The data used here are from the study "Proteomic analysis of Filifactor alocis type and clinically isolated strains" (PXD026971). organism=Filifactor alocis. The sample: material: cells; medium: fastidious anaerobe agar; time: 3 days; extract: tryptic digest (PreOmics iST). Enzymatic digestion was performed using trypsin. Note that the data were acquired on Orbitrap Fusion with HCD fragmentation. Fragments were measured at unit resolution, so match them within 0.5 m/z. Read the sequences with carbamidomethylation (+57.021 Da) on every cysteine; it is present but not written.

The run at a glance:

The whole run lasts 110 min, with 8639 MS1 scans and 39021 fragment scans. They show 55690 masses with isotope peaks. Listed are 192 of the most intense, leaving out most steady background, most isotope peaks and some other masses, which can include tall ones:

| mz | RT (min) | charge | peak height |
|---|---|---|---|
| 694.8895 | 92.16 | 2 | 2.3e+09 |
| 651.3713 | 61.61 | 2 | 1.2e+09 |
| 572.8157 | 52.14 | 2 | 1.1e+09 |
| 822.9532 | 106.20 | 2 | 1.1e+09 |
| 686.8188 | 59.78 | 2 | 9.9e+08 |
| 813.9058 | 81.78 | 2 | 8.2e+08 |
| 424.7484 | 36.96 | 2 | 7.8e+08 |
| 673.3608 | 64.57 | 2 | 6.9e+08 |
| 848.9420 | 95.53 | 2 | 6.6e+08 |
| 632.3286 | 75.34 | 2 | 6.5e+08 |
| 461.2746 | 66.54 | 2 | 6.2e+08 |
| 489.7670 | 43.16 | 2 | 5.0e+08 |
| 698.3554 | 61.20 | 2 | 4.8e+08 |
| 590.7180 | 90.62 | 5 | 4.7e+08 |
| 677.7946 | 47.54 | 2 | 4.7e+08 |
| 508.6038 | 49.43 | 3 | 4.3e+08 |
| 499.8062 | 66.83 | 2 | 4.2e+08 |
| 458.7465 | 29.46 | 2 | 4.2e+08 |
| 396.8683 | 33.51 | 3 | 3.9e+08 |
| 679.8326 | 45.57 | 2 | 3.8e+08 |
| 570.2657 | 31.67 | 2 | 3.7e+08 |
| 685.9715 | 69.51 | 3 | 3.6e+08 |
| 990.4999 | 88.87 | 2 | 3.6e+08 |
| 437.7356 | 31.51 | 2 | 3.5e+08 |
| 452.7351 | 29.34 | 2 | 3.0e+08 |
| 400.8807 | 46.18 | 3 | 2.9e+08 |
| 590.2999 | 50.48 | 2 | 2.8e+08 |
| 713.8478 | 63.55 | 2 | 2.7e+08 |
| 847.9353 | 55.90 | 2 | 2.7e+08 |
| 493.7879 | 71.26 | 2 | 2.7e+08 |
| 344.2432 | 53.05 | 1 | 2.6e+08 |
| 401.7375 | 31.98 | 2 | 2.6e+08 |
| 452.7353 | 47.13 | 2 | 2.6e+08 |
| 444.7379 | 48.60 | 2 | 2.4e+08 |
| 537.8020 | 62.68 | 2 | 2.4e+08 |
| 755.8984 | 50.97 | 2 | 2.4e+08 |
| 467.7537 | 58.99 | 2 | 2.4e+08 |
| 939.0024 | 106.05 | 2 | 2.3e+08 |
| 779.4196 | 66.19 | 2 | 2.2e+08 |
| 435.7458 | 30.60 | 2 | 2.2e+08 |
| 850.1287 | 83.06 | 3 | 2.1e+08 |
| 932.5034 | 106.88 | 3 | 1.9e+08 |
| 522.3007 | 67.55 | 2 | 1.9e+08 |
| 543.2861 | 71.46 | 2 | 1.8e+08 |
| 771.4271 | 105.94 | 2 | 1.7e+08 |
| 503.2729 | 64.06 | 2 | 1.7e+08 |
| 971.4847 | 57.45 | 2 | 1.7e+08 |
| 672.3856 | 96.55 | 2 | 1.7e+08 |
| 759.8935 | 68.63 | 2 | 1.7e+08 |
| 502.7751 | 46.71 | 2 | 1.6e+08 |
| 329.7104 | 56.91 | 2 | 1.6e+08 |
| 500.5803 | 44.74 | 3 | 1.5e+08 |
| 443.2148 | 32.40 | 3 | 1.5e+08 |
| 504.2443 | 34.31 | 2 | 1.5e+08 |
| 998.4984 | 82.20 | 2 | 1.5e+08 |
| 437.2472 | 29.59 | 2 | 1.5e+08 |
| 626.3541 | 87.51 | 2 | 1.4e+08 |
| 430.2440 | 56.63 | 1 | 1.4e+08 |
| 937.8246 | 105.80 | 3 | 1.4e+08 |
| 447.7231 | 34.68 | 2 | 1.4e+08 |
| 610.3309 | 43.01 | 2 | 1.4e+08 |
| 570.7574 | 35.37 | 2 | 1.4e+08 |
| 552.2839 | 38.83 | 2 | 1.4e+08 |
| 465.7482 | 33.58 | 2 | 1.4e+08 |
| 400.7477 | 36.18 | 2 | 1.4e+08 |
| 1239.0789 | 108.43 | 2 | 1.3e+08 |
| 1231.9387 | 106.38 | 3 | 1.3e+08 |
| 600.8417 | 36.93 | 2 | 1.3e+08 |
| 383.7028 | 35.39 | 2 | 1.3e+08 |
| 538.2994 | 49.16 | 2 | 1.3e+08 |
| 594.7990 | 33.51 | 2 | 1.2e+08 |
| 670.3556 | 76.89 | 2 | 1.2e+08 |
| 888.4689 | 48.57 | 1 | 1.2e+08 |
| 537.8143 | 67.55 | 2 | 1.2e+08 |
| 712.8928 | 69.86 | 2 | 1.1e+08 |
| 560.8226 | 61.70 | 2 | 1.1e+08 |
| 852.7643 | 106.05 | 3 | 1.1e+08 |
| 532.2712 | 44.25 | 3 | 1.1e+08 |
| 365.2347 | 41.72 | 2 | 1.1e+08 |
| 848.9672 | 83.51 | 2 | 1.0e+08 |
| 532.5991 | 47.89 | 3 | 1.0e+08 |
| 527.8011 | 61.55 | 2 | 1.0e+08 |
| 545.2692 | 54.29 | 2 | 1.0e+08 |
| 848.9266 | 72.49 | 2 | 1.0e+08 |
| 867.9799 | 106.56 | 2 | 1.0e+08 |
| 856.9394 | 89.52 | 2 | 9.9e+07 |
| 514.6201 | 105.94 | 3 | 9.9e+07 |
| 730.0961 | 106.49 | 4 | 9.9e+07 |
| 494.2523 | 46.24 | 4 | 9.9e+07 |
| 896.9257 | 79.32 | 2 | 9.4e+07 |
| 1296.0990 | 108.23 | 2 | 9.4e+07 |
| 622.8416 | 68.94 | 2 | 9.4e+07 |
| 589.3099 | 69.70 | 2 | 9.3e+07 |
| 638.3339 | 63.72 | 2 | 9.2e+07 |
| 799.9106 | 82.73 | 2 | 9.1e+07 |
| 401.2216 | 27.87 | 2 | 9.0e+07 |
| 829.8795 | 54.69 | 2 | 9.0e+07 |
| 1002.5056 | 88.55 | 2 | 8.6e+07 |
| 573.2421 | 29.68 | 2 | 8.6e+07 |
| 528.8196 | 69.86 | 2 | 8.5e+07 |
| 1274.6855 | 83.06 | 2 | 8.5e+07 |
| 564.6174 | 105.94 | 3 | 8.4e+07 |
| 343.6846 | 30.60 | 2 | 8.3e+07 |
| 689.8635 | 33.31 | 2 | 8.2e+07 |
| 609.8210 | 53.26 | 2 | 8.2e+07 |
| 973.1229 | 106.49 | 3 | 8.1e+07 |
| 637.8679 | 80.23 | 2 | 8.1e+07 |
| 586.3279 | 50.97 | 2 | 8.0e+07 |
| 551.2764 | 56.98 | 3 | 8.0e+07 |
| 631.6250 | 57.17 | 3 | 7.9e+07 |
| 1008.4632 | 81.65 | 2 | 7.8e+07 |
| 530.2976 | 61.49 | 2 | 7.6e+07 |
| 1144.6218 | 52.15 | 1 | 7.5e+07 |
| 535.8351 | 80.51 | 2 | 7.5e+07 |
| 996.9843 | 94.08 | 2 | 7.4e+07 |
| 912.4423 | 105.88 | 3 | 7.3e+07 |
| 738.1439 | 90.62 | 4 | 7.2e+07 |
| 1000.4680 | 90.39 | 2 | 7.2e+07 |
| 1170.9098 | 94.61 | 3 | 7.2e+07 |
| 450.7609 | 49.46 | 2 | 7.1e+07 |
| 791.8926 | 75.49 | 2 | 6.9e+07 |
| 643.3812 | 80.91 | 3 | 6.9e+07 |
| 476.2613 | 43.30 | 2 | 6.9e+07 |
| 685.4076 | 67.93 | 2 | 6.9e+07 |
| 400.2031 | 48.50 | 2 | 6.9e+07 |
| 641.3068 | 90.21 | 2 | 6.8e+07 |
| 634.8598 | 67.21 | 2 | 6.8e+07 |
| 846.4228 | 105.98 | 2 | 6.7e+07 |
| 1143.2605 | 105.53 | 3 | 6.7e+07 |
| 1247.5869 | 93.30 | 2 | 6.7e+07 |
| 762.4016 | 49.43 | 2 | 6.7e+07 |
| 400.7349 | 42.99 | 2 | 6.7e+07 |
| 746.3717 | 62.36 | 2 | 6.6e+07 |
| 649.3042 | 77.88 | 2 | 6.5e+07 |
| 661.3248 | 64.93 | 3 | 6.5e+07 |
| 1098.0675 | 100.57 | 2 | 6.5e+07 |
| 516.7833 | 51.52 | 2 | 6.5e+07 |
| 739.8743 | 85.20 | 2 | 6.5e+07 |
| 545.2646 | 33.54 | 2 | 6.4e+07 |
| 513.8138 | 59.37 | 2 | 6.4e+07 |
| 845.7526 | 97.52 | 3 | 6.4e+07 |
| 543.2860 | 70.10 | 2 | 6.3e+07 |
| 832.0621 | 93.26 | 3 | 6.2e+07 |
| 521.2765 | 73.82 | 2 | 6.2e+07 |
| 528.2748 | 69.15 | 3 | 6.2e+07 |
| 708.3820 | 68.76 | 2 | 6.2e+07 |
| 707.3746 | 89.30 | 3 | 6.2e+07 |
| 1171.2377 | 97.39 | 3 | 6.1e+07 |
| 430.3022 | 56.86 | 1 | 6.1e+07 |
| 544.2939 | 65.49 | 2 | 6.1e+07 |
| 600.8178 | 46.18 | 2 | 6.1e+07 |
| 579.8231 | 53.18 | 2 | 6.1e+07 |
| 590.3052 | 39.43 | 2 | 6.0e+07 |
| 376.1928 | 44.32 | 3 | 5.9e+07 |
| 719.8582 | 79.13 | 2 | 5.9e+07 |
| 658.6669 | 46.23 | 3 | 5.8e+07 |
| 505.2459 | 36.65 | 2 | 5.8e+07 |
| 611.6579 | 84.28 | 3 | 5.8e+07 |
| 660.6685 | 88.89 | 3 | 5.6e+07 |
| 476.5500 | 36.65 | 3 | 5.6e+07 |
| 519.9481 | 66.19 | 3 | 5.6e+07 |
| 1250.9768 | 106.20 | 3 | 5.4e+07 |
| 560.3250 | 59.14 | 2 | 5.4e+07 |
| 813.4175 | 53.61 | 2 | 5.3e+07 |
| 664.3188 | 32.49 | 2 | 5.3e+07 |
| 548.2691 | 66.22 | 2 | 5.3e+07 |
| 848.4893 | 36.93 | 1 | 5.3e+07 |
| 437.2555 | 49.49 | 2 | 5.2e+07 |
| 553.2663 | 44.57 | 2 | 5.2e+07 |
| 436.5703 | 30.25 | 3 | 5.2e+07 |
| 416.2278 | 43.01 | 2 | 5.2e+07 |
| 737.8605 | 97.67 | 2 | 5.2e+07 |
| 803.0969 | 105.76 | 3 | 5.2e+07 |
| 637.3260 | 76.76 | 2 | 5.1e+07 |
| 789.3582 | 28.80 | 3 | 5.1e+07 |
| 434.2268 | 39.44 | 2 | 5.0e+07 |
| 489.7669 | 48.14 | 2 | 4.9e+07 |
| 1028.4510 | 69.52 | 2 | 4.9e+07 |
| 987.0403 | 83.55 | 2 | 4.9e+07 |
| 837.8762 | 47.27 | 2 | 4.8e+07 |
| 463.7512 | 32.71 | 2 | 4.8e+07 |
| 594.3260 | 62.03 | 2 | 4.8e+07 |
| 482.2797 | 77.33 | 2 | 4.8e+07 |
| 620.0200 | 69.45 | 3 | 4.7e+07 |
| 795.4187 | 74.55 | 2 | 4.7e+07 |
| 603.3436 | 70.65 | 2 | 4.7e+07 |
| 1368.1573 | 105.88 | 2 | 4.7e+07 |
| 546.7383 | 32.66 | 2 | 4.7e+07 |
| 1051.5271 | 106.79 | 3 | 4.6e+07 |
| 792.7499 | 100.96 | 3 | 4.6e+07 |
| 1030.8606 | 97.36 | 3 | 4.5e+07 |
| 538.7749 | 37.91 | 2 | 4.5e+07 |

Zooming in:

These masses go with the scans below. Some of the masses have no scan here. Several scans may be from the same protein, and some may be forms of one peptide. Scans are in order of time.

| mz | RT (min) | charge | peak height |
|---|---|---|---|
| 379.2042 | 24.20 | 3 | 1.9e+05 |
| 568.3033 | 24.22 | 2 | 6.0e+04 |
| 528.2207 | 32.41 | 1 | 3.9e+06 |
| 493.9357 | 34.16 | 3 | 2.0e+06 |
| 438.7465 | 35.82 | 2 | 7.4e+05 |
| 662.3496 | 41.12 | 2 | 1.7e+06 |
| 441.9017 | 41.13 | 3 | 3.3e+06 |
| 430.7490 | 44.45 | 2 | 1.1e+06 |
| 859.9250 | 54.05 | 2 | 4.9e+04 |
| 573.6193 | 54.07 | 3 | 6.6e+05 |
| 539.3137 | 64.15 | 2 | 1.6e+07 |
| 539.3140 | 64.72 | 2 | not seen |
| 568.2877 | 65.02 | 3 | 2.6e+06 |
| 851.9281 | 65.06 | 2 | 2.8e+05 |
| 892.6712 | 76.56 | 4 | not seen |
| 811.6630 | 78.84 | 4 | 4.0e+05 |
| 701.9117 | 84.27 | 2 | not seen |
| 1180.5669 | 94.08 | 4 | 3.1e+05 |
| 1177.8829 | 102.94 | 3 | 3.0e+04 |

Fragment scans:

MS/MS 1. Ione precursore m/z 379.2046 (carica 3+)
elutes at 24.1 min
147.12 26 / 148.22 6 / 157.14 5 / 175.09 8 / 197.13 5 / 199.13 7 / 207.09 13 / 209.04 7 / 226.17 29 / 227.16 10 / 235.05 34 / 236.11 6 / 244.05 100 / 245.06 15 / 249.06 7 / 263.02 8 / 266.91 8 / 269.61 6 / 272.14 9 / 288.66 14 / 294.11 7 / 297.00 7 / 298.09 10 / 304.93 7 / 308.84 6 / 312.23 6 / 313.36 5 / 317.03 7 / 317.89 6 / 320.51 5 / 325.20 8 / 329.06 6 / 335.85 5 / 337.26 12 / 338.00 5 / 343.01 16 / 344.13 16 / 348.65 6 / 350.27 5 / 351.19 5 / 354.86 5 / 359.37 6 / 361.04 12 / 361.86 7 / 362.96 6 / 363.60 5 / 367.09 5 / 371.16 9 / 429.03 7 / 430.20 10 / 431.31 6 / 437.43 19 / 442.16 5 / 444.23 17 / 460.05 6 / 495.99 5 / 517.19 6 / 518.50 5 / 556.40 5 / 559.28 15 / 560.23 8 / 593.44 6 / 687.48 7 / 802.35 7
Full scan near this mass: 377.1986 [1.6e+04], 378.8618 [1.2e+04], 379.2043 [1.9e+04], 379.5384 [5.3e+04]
Best hit: VYADKN[+0.9840]TVPK, probability 0.99
What each peak is: 244.05 (y_2), 235.05 (a_2), 226.17 (y_2-H2O), 147.12 (y_1), 437.43 (y_8²⁺), 444.23 (y_4), 559.28 (y_5), 325.20 (y_3-H2O), 263.02 (b_2), 687.48 (y_6), 802.35 (y_7)

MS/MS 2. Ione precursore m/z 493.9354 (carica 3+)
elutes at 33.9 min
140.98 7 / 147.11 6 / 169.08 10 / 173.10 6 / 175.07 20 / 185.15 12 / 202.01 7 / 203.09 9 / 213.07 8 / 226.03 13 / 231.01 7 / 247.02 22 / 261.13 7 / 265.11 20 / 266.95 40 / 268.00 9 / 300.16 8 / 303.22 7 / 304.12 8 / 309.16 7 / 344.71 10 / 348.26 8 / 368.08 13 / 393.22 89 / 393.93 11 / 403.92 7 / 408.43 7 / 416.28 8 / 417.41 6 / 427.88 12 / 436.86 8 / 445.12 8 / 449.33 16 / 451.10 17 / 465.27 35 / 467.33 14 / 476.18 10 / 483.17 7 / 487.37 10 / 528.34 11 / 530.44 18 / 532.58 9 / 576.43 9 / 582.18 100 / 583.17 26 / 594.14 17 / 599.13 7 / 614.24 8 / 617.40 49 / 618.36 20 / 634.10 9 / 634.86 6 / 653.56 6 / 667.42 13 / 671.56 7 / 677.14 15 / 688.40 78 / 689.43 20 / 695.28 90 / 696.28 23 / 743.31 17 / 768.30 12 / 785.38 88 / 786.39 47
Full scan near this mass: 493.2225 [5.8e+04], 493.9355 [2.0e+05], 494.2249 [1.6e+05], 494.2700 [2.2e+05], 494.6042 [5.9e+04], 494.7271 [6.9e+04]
Best hit: HETVDIPASNIKR, probability 0.99
What each peak is: 582.18 (b_5), 695.28 (b_6), 393.22 (y_7²⁺), 785.38 (y_7), 688.40 (y_6), 617.40 (y_5), 786.39 (y_7 M+1), 266.95 (b_2), 583.17 (b_5 M+1), 696.28 (b_6 M+1), 175.07 (y_1), 689.43 (y_6 M+1), 618.36 (y_5 M+1), 530.44 (y_4), 368.08 (b_3), 476.18 (b_9²⁺), 344.71 (y_6²⁺), 348.26 (b_6²⁺), 416.28 (y_3), 309.16 (y_5²⁺), 303.22 (y_2)

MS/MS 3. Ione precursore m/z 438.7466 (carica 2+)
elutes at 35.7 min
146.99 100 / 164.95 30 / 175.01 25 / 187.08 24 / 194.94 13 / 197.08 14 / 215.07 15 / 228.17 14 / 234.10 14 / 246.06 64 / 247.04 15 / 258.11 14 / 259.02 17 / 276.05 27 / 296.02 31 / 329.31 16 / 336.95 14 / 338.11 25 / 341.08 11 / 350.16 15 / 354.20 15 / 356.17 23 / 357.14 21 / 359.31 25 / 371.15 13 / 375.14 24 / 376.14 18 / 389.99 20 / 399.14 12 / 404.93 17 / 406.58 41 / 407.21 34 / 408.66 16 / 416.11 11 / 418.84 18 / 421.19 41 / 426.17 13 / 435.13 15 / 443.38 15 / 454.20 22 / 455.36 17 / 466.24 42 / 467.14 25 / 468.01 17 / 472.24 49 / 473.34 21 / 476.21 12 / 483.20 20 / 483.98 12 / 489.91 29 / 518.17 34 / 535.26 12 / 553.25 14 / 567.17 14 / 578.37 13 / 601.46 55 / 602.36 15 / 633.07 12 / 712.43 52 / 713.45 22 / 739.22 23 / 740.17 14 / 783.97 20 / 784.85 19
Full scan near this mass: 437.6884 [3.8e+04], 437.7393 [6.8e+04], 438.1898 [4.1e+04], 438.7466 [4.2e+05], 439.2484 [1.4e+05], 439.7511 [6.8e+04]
Best hit: M[+15.9949]QELIVK, probability 0.99
What each peak is: 146.99 (y_1), 246.06 (y_2), 601.46 (y_5), 472.24 (y_4), 518.17 (b_4), 276.05 (b_2), 359.31 (y_3), 473.34 (y_4 M+1), 259.02 (b_2-NH3), 404.93 (b_3), 602.36 (y_5 M+1), 228.17 (y_2-H2O), 258.11 (b_2-H2O)

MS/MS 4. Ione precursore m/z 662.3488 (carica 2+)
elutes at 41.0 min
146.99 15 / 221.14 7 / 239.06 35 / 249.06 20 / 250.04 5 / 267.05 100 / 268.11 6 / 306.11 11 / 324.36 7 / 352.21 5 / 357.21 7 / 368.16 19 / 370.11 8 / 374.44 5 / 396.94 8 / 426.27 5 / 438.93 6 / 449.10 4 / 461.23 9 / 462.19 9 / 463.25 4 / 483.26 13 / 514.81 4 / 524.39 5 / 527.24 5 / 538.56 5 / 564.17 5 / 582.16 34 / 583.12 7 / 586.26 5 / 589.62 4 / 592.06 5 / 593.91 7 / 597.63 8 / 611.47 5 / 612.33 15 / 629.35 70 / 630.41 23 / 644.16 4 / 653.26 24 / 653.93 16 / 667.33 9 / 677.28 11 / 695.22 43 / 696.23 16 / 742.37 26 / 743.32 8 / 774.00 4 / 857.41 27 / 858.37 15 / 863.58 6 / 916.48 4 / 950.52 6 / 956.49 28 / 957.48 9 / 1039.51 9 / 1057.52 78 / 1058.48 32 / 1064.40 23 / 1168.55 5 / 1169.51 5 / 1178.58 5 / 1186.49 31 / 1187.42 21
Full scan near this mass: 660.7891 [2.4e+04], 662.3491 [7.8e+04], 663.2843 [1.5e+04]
Relative to scan 2, this peptide measures about 156.10 Da lighter. Recurring here: that scan's b_2, b_3, b_5 and b_6. Moved by the same mass: that scan's y_2 to 146.99 (y_1 here), y_5 to 461.23 (y_4 here), y_7 to 629.35 (y_6 here).
Best hit: HETVDIPASNIK, probability 0.99
What each peak is: 267.05 (b_2), 1057.52 (y_10), 629.35 (y_6), 695.22 (b_6), 239.06 (a_2), 582.16 (b_5), 1058.48 (y_10 M+1), 1186.49 (y_11), 956.49 (y_9), 857.41 (y_8), 742.37 (y_7), 653.26 (prec-H2O²⁺), 630.41 (y_6 M+1), 1064.40 (b_10), 1187.42 (y_11 M+1), 249.06 (b_2-H2O), 368.16 (b_3), 696.23 (b_6 M+1), 612.33 (y_6-NH3), 858.37 (y_8 M+1), 146.99 (y_1), 677.28 (b_6-H2O), 306.11 (y_6-H2O²⁺), 957.48 (y_9 M+1), 1039.51 (y_10-H2O), 461.23 (y_4), 743.32 (y_7 M+1), 583.12 (b_5 M+1), 357.21 (y_3-NH3), 593.91 (y_11²⁺), 950.52 (b_9), 1168.55 (y_11-H2O), 564.17 (b_5-H2O), 449.10 (b_4-H2O)

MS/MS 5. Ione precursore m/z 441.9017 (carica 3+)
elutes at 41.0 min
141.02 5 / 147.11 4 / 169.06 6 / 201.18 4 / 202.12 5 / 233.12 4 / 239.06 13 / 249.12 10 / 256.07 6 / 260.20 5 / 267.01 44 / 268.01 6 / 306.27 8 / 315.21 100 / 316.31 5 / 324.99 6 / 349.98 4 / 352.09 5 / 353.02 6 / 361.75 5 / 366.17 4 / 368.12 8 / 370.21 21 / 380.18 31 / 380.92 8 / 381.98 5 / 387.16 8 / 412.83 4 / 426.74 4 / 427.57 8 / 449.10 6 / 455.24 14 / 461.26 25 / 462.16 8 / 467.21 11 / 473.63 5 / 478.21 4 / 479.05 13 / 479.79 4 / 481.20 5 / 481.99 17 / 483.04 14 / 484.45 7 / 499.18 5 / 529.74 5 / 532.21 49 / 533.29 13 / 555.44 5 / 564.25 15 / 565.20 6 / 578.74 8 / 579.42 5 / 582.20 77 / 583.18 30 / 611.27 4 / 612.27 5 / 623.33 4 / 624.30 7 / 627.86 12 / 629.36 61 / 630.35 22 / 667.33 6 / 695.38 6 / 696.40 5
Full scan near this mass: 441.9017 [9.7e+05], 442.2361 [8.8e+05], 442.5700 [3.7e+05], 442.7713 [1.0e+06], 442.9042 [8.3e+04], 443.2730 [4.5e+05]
Same neutral mass as scan 4, in a different charge state and at about the same time. Recurring here: scan 4's b_2, b_3, b_5, b_6, y_1, y_4 and y_6.
Best hit: HETVDIPASNIK, probability 0.99
What each peak is: 315.21 (y_6²⁺), 582.20 (b_5), 629.36 (y_6), 532.21 (y_5), 267.01 (b_2), 583.18 (b_5 M+1), 461.26 (y_4), 630.35 (y_6 M+1), 564.25 (b_5-H2O), 479.05 (y_9²⁺), 239.06 (a_2), 533.29 (y_5 M+1), 467.21 (b_4), 249.12 (b_2-H2O), 462.16 (y_4 M+1), 368.12 (b_3), 565.20 (b_5-H2O M+1), 695.38 (b_6), 260.20 (y_2), 147.11 (y_1)

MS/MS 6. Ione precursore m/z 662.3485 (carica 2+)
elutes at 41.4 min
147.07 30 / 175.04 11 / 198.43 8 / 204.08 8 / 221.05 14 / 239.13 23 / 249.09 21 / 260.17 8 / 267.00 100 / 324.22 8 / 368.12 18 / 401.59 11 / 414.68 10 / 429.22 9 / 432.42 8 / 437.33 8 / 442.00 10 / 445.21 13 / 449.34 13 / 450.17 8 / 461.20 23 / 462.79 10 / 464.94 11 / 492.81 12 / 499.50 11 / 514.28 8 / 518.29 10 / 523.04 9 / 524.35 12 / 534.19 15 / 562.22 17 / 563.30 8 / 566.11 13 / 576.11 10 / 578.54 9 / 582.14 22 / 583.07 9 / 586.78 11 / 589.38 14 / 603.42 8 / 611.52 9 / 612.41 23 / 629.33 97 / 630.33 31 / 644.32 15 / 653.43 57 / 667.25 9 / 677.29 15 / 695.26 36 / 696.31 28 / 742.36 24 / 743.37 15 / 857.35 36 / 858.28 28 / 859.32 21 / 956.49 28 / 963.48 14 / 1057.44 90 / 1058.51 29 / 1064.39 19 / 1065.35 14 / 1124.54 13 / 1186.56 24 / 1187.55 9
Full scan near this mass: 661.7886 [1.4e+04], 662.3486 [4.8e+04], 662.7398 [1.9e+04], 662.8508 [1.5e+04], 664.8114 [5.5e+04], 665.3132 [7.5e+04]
The same precursor as scan 4 and at about the same time. Shared peaks include that scan's y_1, y_4, y_6, y_7, y_8, y_9, y_10 and y_11.
Best hit: HETVDIPASNIK, probability 0.99
What each peak is: 267.00 (b_2), 629.33 (y_6), 1057.44 (y_10), 653.43 (prec-H2O²⁺), 857.35 (y_8), 695.26 (b_6), 630.33 (y_6 M+1), 147.07 (y_1), 1058.51 (y_10 M+1), 956.49 (y_9), 1186.56 (y_11), 742.36 (y_7), 239.13 (a_2), 461.20 (y_4), 582.14 (b_5), 249.09 (b_2-H2O), 1064.39 (b_10), 368.12 (b_3), 743.37 (y_7 M+1), 677.29 (b_6-H2O), 1065.35 (b_10 M+1), 589.38 (b_11²⁺), 667.25 (a_6), 583.07 (b_5 M+1), 429.22 (y_8²⁺), 1187.55 (y_11 M+1), 260.17 (y_2), 514.28 (y_5-H2O)

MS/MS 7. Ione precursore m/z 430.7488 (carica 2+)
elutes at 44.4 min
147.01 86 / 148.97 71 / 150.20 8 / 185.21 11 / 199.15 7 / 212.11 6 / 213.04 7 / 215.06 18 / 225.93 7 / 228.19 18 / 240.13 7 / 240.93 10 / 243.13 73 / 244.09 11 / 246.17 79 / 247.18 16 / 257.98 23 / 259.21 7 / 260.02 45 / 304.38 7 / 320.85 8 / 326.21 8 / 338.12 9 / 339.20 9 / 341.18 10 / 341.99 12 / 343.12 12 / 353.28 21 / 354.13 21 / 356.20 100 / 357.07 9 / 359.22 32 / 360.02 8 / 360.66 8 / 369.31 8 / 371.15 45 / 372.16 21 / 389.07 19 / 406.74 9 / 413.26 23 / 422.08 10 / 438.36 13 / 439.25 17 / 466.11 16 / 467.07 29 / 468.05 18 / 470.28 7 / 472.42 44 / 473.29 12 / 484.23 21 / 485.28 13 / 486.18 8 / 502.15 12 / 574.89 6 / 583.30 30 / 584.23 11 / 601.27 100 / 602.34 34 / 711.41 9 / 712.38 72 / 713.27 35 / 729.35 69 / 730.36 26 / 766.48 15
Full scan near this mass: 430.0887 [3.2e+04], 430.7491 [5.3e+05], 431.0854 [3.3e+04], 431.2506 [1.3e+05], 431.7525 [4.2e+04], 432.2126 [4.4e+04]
Relative to scan 3, the neutral mass is about 16.00 Da lighter. The peaks in common include scan 3's y_1, y_2, y_3, y_4 and y_5. Shifted by that mass: scan 3's b_2 to 260.02, b_3 to 389.07, b_4 to 502.15.
Best hit: MQELIVK, probability 0.99
What each peak is: 601.27 (y_5), 147.01 (y_1), 246.17 (y_2), 729.35 (y_6), 371.15 (b_3-H2O), 260.02 (b_2), 472.42 (y_4), 602.34 (y_5 M+1), 359.22 (y_3), 583.30 (y_5-H2O), 730.36 (y_6 M+1), 484.23 (b_4-H2O), 389.07 (b_3), 502.15 (b_4), 473.29 (y_4 M+1), 584.23 (y_5-H2O M+1), 341.18 (y_3-H2O), 711.41 (y_6-H2O)

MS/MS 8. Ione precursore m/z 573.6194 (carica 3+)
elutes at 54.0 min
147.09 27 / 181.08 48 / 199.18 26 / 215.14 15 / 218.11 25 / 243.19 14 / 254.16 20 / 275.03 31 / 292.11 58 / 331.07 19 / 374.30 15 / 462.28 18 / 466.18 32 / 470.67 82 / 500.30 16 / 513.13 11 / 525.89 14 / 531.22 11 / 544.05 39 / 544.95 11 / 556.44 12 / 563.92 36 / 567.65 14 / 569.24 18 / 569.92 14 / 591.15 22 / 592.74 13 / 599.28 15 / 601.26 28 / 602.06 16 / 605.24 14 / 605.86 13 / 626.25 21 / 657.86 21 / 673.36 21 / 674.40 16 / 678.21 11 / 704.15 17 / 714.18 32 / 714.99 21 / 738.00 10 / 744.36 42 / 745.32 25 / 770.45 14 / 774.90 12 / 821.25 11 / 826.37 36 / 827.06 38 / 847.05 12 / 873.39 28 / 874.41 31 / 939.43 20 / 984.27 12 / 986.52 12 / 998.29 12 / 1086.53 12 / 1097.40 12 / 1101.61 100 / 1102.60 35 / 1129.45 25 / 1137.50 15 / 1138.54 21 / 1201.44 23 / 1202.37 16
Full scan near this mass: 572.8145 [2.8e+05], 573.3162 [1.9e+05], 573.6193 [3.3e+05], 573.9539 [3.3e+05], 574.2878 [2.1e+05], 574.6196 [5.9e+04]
Best hit: YQLIDM[+15.9949]ENEHVLAK, probability 0.99
What each peak is: 470.67 (y_8²⁺), 292.11 (b_2), 544.05 (y_9²⁺), 714.18 (y_12²⁺), 601.26 (y_10²⁺), 147.09 (y_1), 218.11 (y_2), 1201.44 (y_10), 657.86 (y_11²⁺), 939.43 (y_8), 331.07 (y_3), 500.30 (b_4-H2O), 1202.37 (y_10 M+1), 1086.53 (y_9)

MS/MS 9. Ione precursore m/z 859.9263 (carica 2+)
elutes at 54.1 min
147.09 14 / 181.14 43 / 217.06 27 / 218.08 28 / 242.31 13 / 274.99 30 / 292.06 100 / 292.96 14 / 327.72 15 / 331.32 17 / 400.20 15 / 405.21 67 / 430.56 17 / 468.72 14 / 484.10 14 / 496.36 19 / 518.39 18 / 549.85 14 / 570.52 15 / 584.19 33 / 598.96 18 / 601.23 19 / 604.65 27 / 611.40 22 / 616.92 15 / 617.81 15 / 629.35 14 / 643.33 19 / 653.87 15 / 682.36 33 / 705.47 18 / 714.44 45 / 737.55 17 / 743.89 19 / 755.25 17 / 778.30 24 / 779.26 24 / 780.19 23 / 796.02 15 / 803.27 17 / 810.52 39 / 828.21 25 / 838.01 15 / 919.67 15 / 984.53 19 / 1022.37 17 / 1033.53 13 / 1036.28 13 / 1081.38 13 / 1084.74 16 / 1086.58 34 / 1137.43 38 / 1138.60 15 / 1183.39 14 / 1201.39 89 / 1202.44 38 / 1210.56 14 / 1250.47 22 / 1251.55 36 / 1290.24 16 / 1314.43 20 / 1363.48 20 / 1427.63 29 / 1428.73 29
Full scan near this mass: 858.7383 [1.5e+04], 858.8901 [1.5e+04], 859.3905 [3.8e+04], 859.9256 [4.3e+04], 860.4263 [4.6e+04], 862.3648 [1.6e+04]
Same neutral mass as scan 8, in a different charge state and at about the same time. Recurring here: scan 8's b_2, y_1, y_2, y_3, y_9, y_10, y_10²⁺ and y_12²⁺.
Best hit: YQLIDM[+15.9949]ENEHVLAK, probability 0.99
What each peak is: 292.06 (b_2), 1201.39 (y_10), 405.21 (b_3), 714.44 (y_12²⁺), 810.52 (y_7), 1202.44 (y_10 M+1), 1086.58 (y_9), 274.99 (b_2-NH3), 1428.73 (y_12 M+1), 1427.63 (y_12), 218.08 (y_2), 1314.43 (y_11), 601.23 (y_10²⁺), 518.39 (b_4), 331.32 (y_3), 1183.39 (y_10-H2O), 147.09 (y_1)

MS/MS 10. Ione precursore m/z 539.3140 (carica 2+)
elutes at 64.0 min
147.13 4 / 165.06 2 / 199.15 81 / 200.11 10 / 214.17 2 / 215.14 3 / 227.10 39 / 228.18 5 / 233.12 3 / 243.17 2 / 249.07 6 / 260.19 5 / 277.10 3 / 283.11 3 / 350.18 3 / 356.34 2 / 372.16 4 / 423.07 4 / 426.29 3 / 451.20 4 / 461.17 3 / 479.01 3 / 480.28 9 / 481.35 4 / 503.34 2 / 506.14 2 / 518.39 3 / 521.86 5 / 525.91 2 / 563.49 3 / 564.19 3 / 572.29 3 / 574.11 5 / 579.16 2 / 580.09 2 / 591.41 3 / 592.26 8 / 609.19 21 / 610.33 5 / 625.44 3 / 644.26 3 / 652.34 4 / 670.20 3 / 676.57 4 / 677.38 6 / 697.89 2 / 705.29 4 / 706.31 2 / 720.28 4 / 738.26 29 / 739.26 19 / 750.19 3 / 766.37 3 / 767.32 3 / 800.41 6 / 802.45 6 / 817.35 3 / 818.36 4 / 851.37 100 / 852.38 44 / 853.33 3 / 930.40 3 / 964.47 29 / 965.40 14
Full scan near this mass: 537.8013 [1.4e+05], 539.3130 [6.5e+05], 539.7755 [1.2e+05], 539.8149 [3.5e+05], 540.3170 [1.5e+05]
Best hit: ILLEEGYIK, probability 0.99
What each peak is: 851.37 (y_7), 199.15 (a_2), 852.38 (y_7 M+1), 227.10 (b_2), 738.26 (y_6), 964.47 (y_8), 609.19 (y_5), 965.40 (y_8 M+1), 480.28 (y_4), 592.26 (y_5-NH3), 800.41 (b_7-H2O), 260.19 (y_2), 610.33 (y_5 M+1), 720.28 (y_6-H2O), 481.35 (y_4 M+1), 818.36 (b_7), 147.13 (y_1), 451.20 (b_4-H2O), 243.17 (y_2-NH3)

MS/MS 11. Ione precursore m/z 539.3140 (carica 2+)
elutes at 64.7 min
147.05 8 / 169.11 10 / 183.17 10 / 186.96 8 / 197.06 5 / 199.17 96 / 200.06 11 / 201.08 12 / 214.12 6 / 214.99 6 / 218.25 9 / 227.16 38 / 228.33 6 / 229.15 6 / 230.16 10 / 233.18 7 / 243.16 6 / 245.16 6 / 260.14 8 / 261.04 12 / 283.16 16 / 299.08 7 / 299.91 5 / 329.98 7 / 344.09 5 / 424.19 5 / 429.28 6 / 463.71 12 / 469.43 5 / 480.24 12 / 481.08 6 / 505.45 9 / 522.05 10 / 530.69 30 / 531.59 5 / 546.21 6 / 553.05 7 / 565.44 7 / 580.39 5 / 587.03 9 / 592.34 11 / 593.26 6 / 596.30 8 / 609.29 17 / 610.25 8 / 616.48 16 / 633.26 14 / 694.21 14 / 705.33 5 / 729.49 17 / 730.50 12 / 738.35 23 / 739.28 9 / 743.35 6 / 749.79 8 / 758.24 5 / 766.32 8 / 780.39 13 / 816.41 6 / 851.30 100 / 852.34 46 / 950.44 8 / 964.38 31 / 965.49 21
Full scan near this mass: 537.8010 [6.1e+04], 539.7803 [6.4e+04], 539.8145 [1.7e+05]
Same precursor as scan 10. The peaks in common include scan 10's b_2, y_1, y_2, y_4, y_5, y_6, y_7 and y_8.
Best hit: ILLEEGYIK, probability 0.99
What each peak is: 851.30 (y_7), 199.17 (a_2), 852.34 (y_7 M+1), 227.16 (b_2), 964.38 (y_8), 530.69 (prec-H2O²⁺), 738.35 (y_6), 965.49 (y_8 M+1), 609.29 (y_5), 480.24 (y_4), 592.34 (y_5-NH3), 739.28 (y_6 M+1), 260.14 (y_2), 610.25 (y_5 M+1), 147.05 (y_1), 593.26 (y_5-NH3 M+1), 243.16 (y_2-NH3), 580.39 (b_5-H2O)

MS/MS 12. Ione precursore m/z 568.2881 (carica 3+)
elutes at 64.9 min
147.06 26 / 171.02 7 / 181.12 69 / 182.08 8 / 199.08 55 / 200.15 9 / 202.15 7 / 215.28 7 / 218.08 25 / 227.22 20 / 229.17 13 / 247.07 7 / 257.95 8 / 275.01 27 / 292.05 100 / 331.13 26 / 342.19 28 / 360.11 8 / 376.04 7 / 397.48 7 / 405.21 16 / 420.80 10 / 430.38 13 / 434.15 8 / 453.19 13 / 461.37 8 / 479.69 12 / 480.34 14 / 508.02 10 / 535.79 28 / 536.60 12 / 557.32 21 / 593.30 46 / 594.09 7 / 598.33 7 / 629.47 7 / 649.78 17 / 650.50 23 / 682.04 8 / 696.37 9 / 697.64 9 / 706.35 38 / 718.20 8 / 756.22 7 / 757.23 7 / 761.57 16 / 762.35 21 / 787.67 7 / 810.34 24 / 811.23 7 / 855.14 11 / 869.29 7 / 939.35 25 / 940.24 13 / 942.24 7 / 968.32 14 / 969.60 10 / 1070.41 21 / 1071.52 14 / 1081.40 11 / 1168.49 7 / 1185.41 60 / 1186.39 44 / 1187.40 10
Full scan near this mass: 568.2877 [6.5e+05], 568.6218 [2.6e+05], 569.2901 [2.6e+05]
Against scan 8, this peptide measures about 15.99 Da lighter. Recurring here: scan 8's b_2, y_1, y_2, y_3 and y_8. Moved by the same mass, divided by the ion's charge: scan 8's y_9 to 1070.41, y_9²⁺ to 535.79, y_10 to 1185.41, y_10²⁺ to 593.30, y_11²⁺ to 649.78.
Best hit: YQLIDMENEHVLAK, probability 0.99
What each peak is: 292.05 (b_2), 1185.41 (y_10), 593.30 (y_10²⁺), 1186.39 (y_10 M+1), 706.35 (y_12²⁺), 535.79 (y_9²⁺), 275.01 (b_2-NH3), 147.06 (y_1), 331.13 (y_3), 939.35 (y_8), 218.08 (y_2), 810.34 (y_7), 1070.41 (y_9), 649.78 (y_11²⁺), 405.21 (b_3), 1071.52 (y_9 M+1), 940.24 (y_8 M+1), 696.37 (y_6), 461.37 (y_8-H2O²⁺), 811.23 (y_7 M+1), 1168.49 (y_10-NH3)

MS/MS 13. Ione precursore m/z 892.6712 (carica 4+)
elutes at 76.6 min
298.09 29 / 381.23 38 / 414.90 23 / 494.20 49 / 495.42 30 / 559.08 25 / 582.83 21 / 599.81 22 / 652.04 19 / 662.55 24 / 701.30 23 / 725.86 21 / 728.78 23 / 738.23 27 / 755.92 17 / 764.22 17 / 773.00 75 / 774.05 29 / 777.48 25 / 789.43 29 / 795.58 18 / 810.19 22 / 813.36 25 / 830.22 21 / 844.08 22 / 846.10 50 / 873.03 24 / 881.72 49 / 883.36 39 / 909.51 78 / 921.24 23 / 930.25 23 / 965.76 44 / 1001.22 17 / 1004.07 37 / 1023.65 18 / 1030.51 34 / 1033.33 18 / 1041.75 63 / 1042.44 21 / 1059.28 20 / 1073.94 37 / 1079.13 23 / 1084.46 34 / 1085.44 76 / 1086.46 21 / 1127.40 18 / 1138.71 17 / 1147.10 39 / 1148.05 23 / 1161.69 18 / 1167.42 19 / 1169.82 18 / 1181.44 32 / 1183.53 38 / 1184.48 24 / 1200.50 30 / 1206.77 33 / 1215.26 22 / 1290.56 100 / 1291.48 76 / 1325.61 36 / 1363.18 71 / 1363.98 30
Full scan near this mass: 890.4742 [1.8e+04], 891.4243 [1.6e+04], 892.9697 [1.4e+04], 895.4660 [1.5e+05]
Best hit: not identified

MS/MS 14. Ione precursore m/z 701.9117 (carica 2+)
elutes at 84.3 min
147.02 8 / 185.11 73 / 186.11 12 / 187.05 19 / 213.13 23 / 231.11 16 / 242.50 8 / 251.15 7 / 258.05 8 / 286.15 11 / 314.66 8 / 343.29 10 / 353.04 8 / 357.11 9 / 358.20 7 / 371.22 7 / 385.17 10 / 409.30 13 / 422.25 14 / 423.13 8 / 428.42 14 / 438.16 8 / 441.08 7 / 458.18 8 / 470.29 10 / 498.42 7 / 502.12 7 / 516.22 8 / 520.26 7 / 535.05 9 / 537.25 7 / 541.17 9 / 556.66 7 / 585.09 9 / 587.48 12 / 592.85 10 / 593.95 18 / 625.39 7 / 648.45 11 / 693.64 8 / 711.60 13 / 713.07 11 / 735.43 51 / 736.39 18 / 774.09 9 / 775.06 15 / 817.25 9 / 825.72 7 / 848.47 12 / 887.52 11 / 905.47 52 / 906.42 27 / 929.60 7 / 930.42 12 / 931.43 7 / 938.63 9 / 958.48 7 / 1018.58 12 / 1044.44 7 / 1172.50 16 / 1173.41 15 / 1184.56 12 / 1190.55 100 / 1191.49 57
Best hit: VLN[+0.9840]GLGISIISTSK, probability 0.98
What each peak is: 1190.55 (y_12), 185.11 (a_2), 1191.49 (y_12 M+1), 905.47 (y_9), 735.43 (y_7), 906.42 (y_9 M+1), 213.13 (b_2), 736.39 (y_7 M+1), 422.25 (y_4), 848.47 (y_8), 1018.58 (y_10), 887.52 (y_9-H2O), 648.45 (y_6), 385.17 (b_4), 470.29 (a_5), 357.11 (a_4), 147.02 (y_1), 537.25 (b_6-H2O), 498.42 (b_5)

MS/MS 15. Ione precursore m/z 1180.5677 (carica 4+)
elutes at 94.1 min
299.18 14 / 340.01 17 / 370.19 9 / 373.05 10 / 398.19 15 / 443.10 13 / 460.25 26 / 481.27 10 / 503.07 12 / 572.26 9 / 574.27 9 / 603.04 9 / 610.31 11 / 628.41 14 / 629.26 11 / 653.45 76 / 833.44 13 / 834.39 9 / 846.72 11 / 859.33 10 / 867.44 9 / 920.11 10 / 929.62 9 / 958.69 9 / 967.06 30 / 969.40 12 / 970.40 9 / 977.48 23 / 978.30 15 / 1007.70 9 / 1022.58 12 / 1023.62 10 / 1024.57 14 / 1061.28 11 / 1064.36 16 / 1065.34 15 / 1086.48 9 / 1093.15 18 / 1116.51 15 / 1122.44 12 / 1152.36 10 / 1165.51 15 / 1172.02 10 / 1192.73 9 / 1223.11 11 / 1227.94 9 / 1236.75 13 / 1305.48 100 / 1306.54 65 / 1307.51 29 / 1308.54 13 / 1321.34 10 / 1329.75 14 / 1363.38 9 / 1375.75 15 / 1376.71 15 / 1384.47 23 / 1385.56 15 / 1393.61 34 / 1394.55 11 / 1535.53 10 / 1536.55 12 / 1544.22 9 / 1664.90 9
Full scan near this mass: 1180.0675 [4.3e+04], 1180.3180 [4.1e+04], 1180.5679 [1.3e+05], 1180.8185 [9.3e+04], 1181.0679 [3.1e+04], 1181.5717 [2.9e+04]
Best hit: no reliable match

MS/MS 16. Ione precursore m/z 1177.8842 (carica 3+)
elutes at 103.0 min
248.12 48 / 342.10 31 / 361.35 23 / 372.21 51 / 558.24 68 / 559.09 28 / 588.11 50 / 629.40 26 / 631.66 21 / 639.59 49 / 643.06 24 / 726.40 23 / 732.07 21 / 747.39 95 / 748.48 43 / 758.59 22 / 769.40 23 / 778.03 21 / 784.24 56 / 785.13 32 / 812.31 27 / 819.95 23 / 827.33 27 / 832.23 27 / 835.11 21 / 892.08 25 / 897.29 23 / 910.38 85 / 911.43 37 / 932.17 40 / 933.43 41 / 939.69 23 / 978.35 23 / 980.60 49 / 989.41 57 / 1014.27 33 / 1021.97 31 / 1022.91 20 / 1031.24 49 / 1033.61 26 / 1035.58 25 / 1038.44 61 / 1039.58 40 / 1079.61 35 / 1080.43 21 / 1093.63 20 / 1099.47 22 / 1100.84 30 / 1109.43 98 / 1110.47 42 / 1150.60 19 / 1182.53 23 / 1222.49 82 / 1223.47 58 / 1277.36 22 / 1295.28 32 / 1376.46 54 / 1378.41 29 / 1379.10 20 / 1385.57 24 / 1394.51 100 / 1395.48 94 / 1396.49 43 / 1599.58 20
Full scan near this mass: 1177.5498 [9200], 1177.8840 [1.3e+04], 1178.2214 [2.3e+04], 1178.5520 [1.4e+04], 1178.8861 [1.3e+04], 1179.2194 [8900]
Best hit: HPENCYMVYTVPEDMDLTILAQYPSMAITK isolated at M+1, probability 0.90
What each peak is: 1394.51 (b_11), 1109.43 (y_10), 747.39 (y_7), 1395.48 (b_11 M+1), 910.38 (y_8), 1222.49 (y_11), 1038.44 (y_9), 1223.47 (y_11 M+1), 1376.46 (b_11-H2O), 1031.24 (b_8), 248.12 (y_2), 748.48 (y_7 M+1), 1110.47 (y_10 M+1), 932.17 (b_7), 1039.58 (y_9 M+1), 911.43 (y_8 M+1), 1295.28 (b_10), 361.35 (y_3), 1277.36 (b_10-H2O)

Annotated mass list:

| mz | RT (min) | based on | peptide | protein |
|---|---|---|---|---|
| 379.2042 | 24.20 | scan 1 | VYADKN[+0.9840]TVPK | rpsH |
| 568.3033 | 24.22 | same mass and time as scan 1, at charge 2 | VYADKN[+0.9840]TVPK | rpsH |
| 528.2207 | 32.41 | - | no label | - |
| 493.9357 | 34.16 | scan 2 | HETVDIPASNIKR | rpsH |
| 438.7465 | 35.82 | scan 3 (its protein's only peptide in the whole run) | M[+15.9949]QELIVK | Uncharacterized protein (D6GRZ8) (rests on one peptide) |
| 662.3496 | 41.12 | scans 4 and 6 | HETVDIPASNIK | rpsH |
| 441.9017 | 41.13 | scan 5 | HETVDIPASNIK | rpsH |
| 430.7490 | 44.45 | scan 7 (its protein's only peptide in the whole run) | MQELIVK | Uncharacterized protein (D6GRZ8) (rests on one peptide) |
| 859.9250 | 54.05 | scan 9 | YQLIDM[+15.9949]ENEHVLAK | ackA |
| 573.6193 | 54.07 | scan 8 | YQLIDM[+15.9949]ENEHVLAK | ackA |
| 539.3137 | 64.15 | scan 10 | ILLEEGYIK | rpsH |
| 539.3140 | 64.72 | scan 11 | ILLEEGYIK | rpsH |
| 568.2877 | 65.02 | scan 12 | YQLIDMENEHVLAK | ackA |
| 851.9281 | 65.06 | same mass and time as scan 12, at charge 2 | YQLIDMENEHVLAK | ackA |
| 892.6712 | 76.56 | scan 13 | no label | - |
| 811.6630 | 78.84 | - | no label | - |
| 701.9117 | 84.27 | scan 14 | VLN[+0.9840]GLGISIISTSK | rpsH |
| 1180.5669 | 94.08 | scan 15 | no label | - |
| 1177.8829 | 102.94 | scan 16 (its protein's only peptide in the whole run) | HPENCYMVYTVPEDMDLTILAQYPSMAITK isolated at M+1 | Uncharacterized protein (D6GRZ8) (rests on one peptide) |

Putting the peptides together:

- Scans 1, 2, 4, 5, 6, 10, 11 and 14: 5 peptides of Small ribosomal subunit protein uS8 (rpsH, D6GQ58). These scans cover residues 22-34, 39-47 and 87-110 of its 132 residues.
- Scans 3, 7 and 16: 2 peptides of Uncharacterized protein (HMPREF0389_00354, D6GRZ8). These scans cover residues 42-78 of its 82 residues.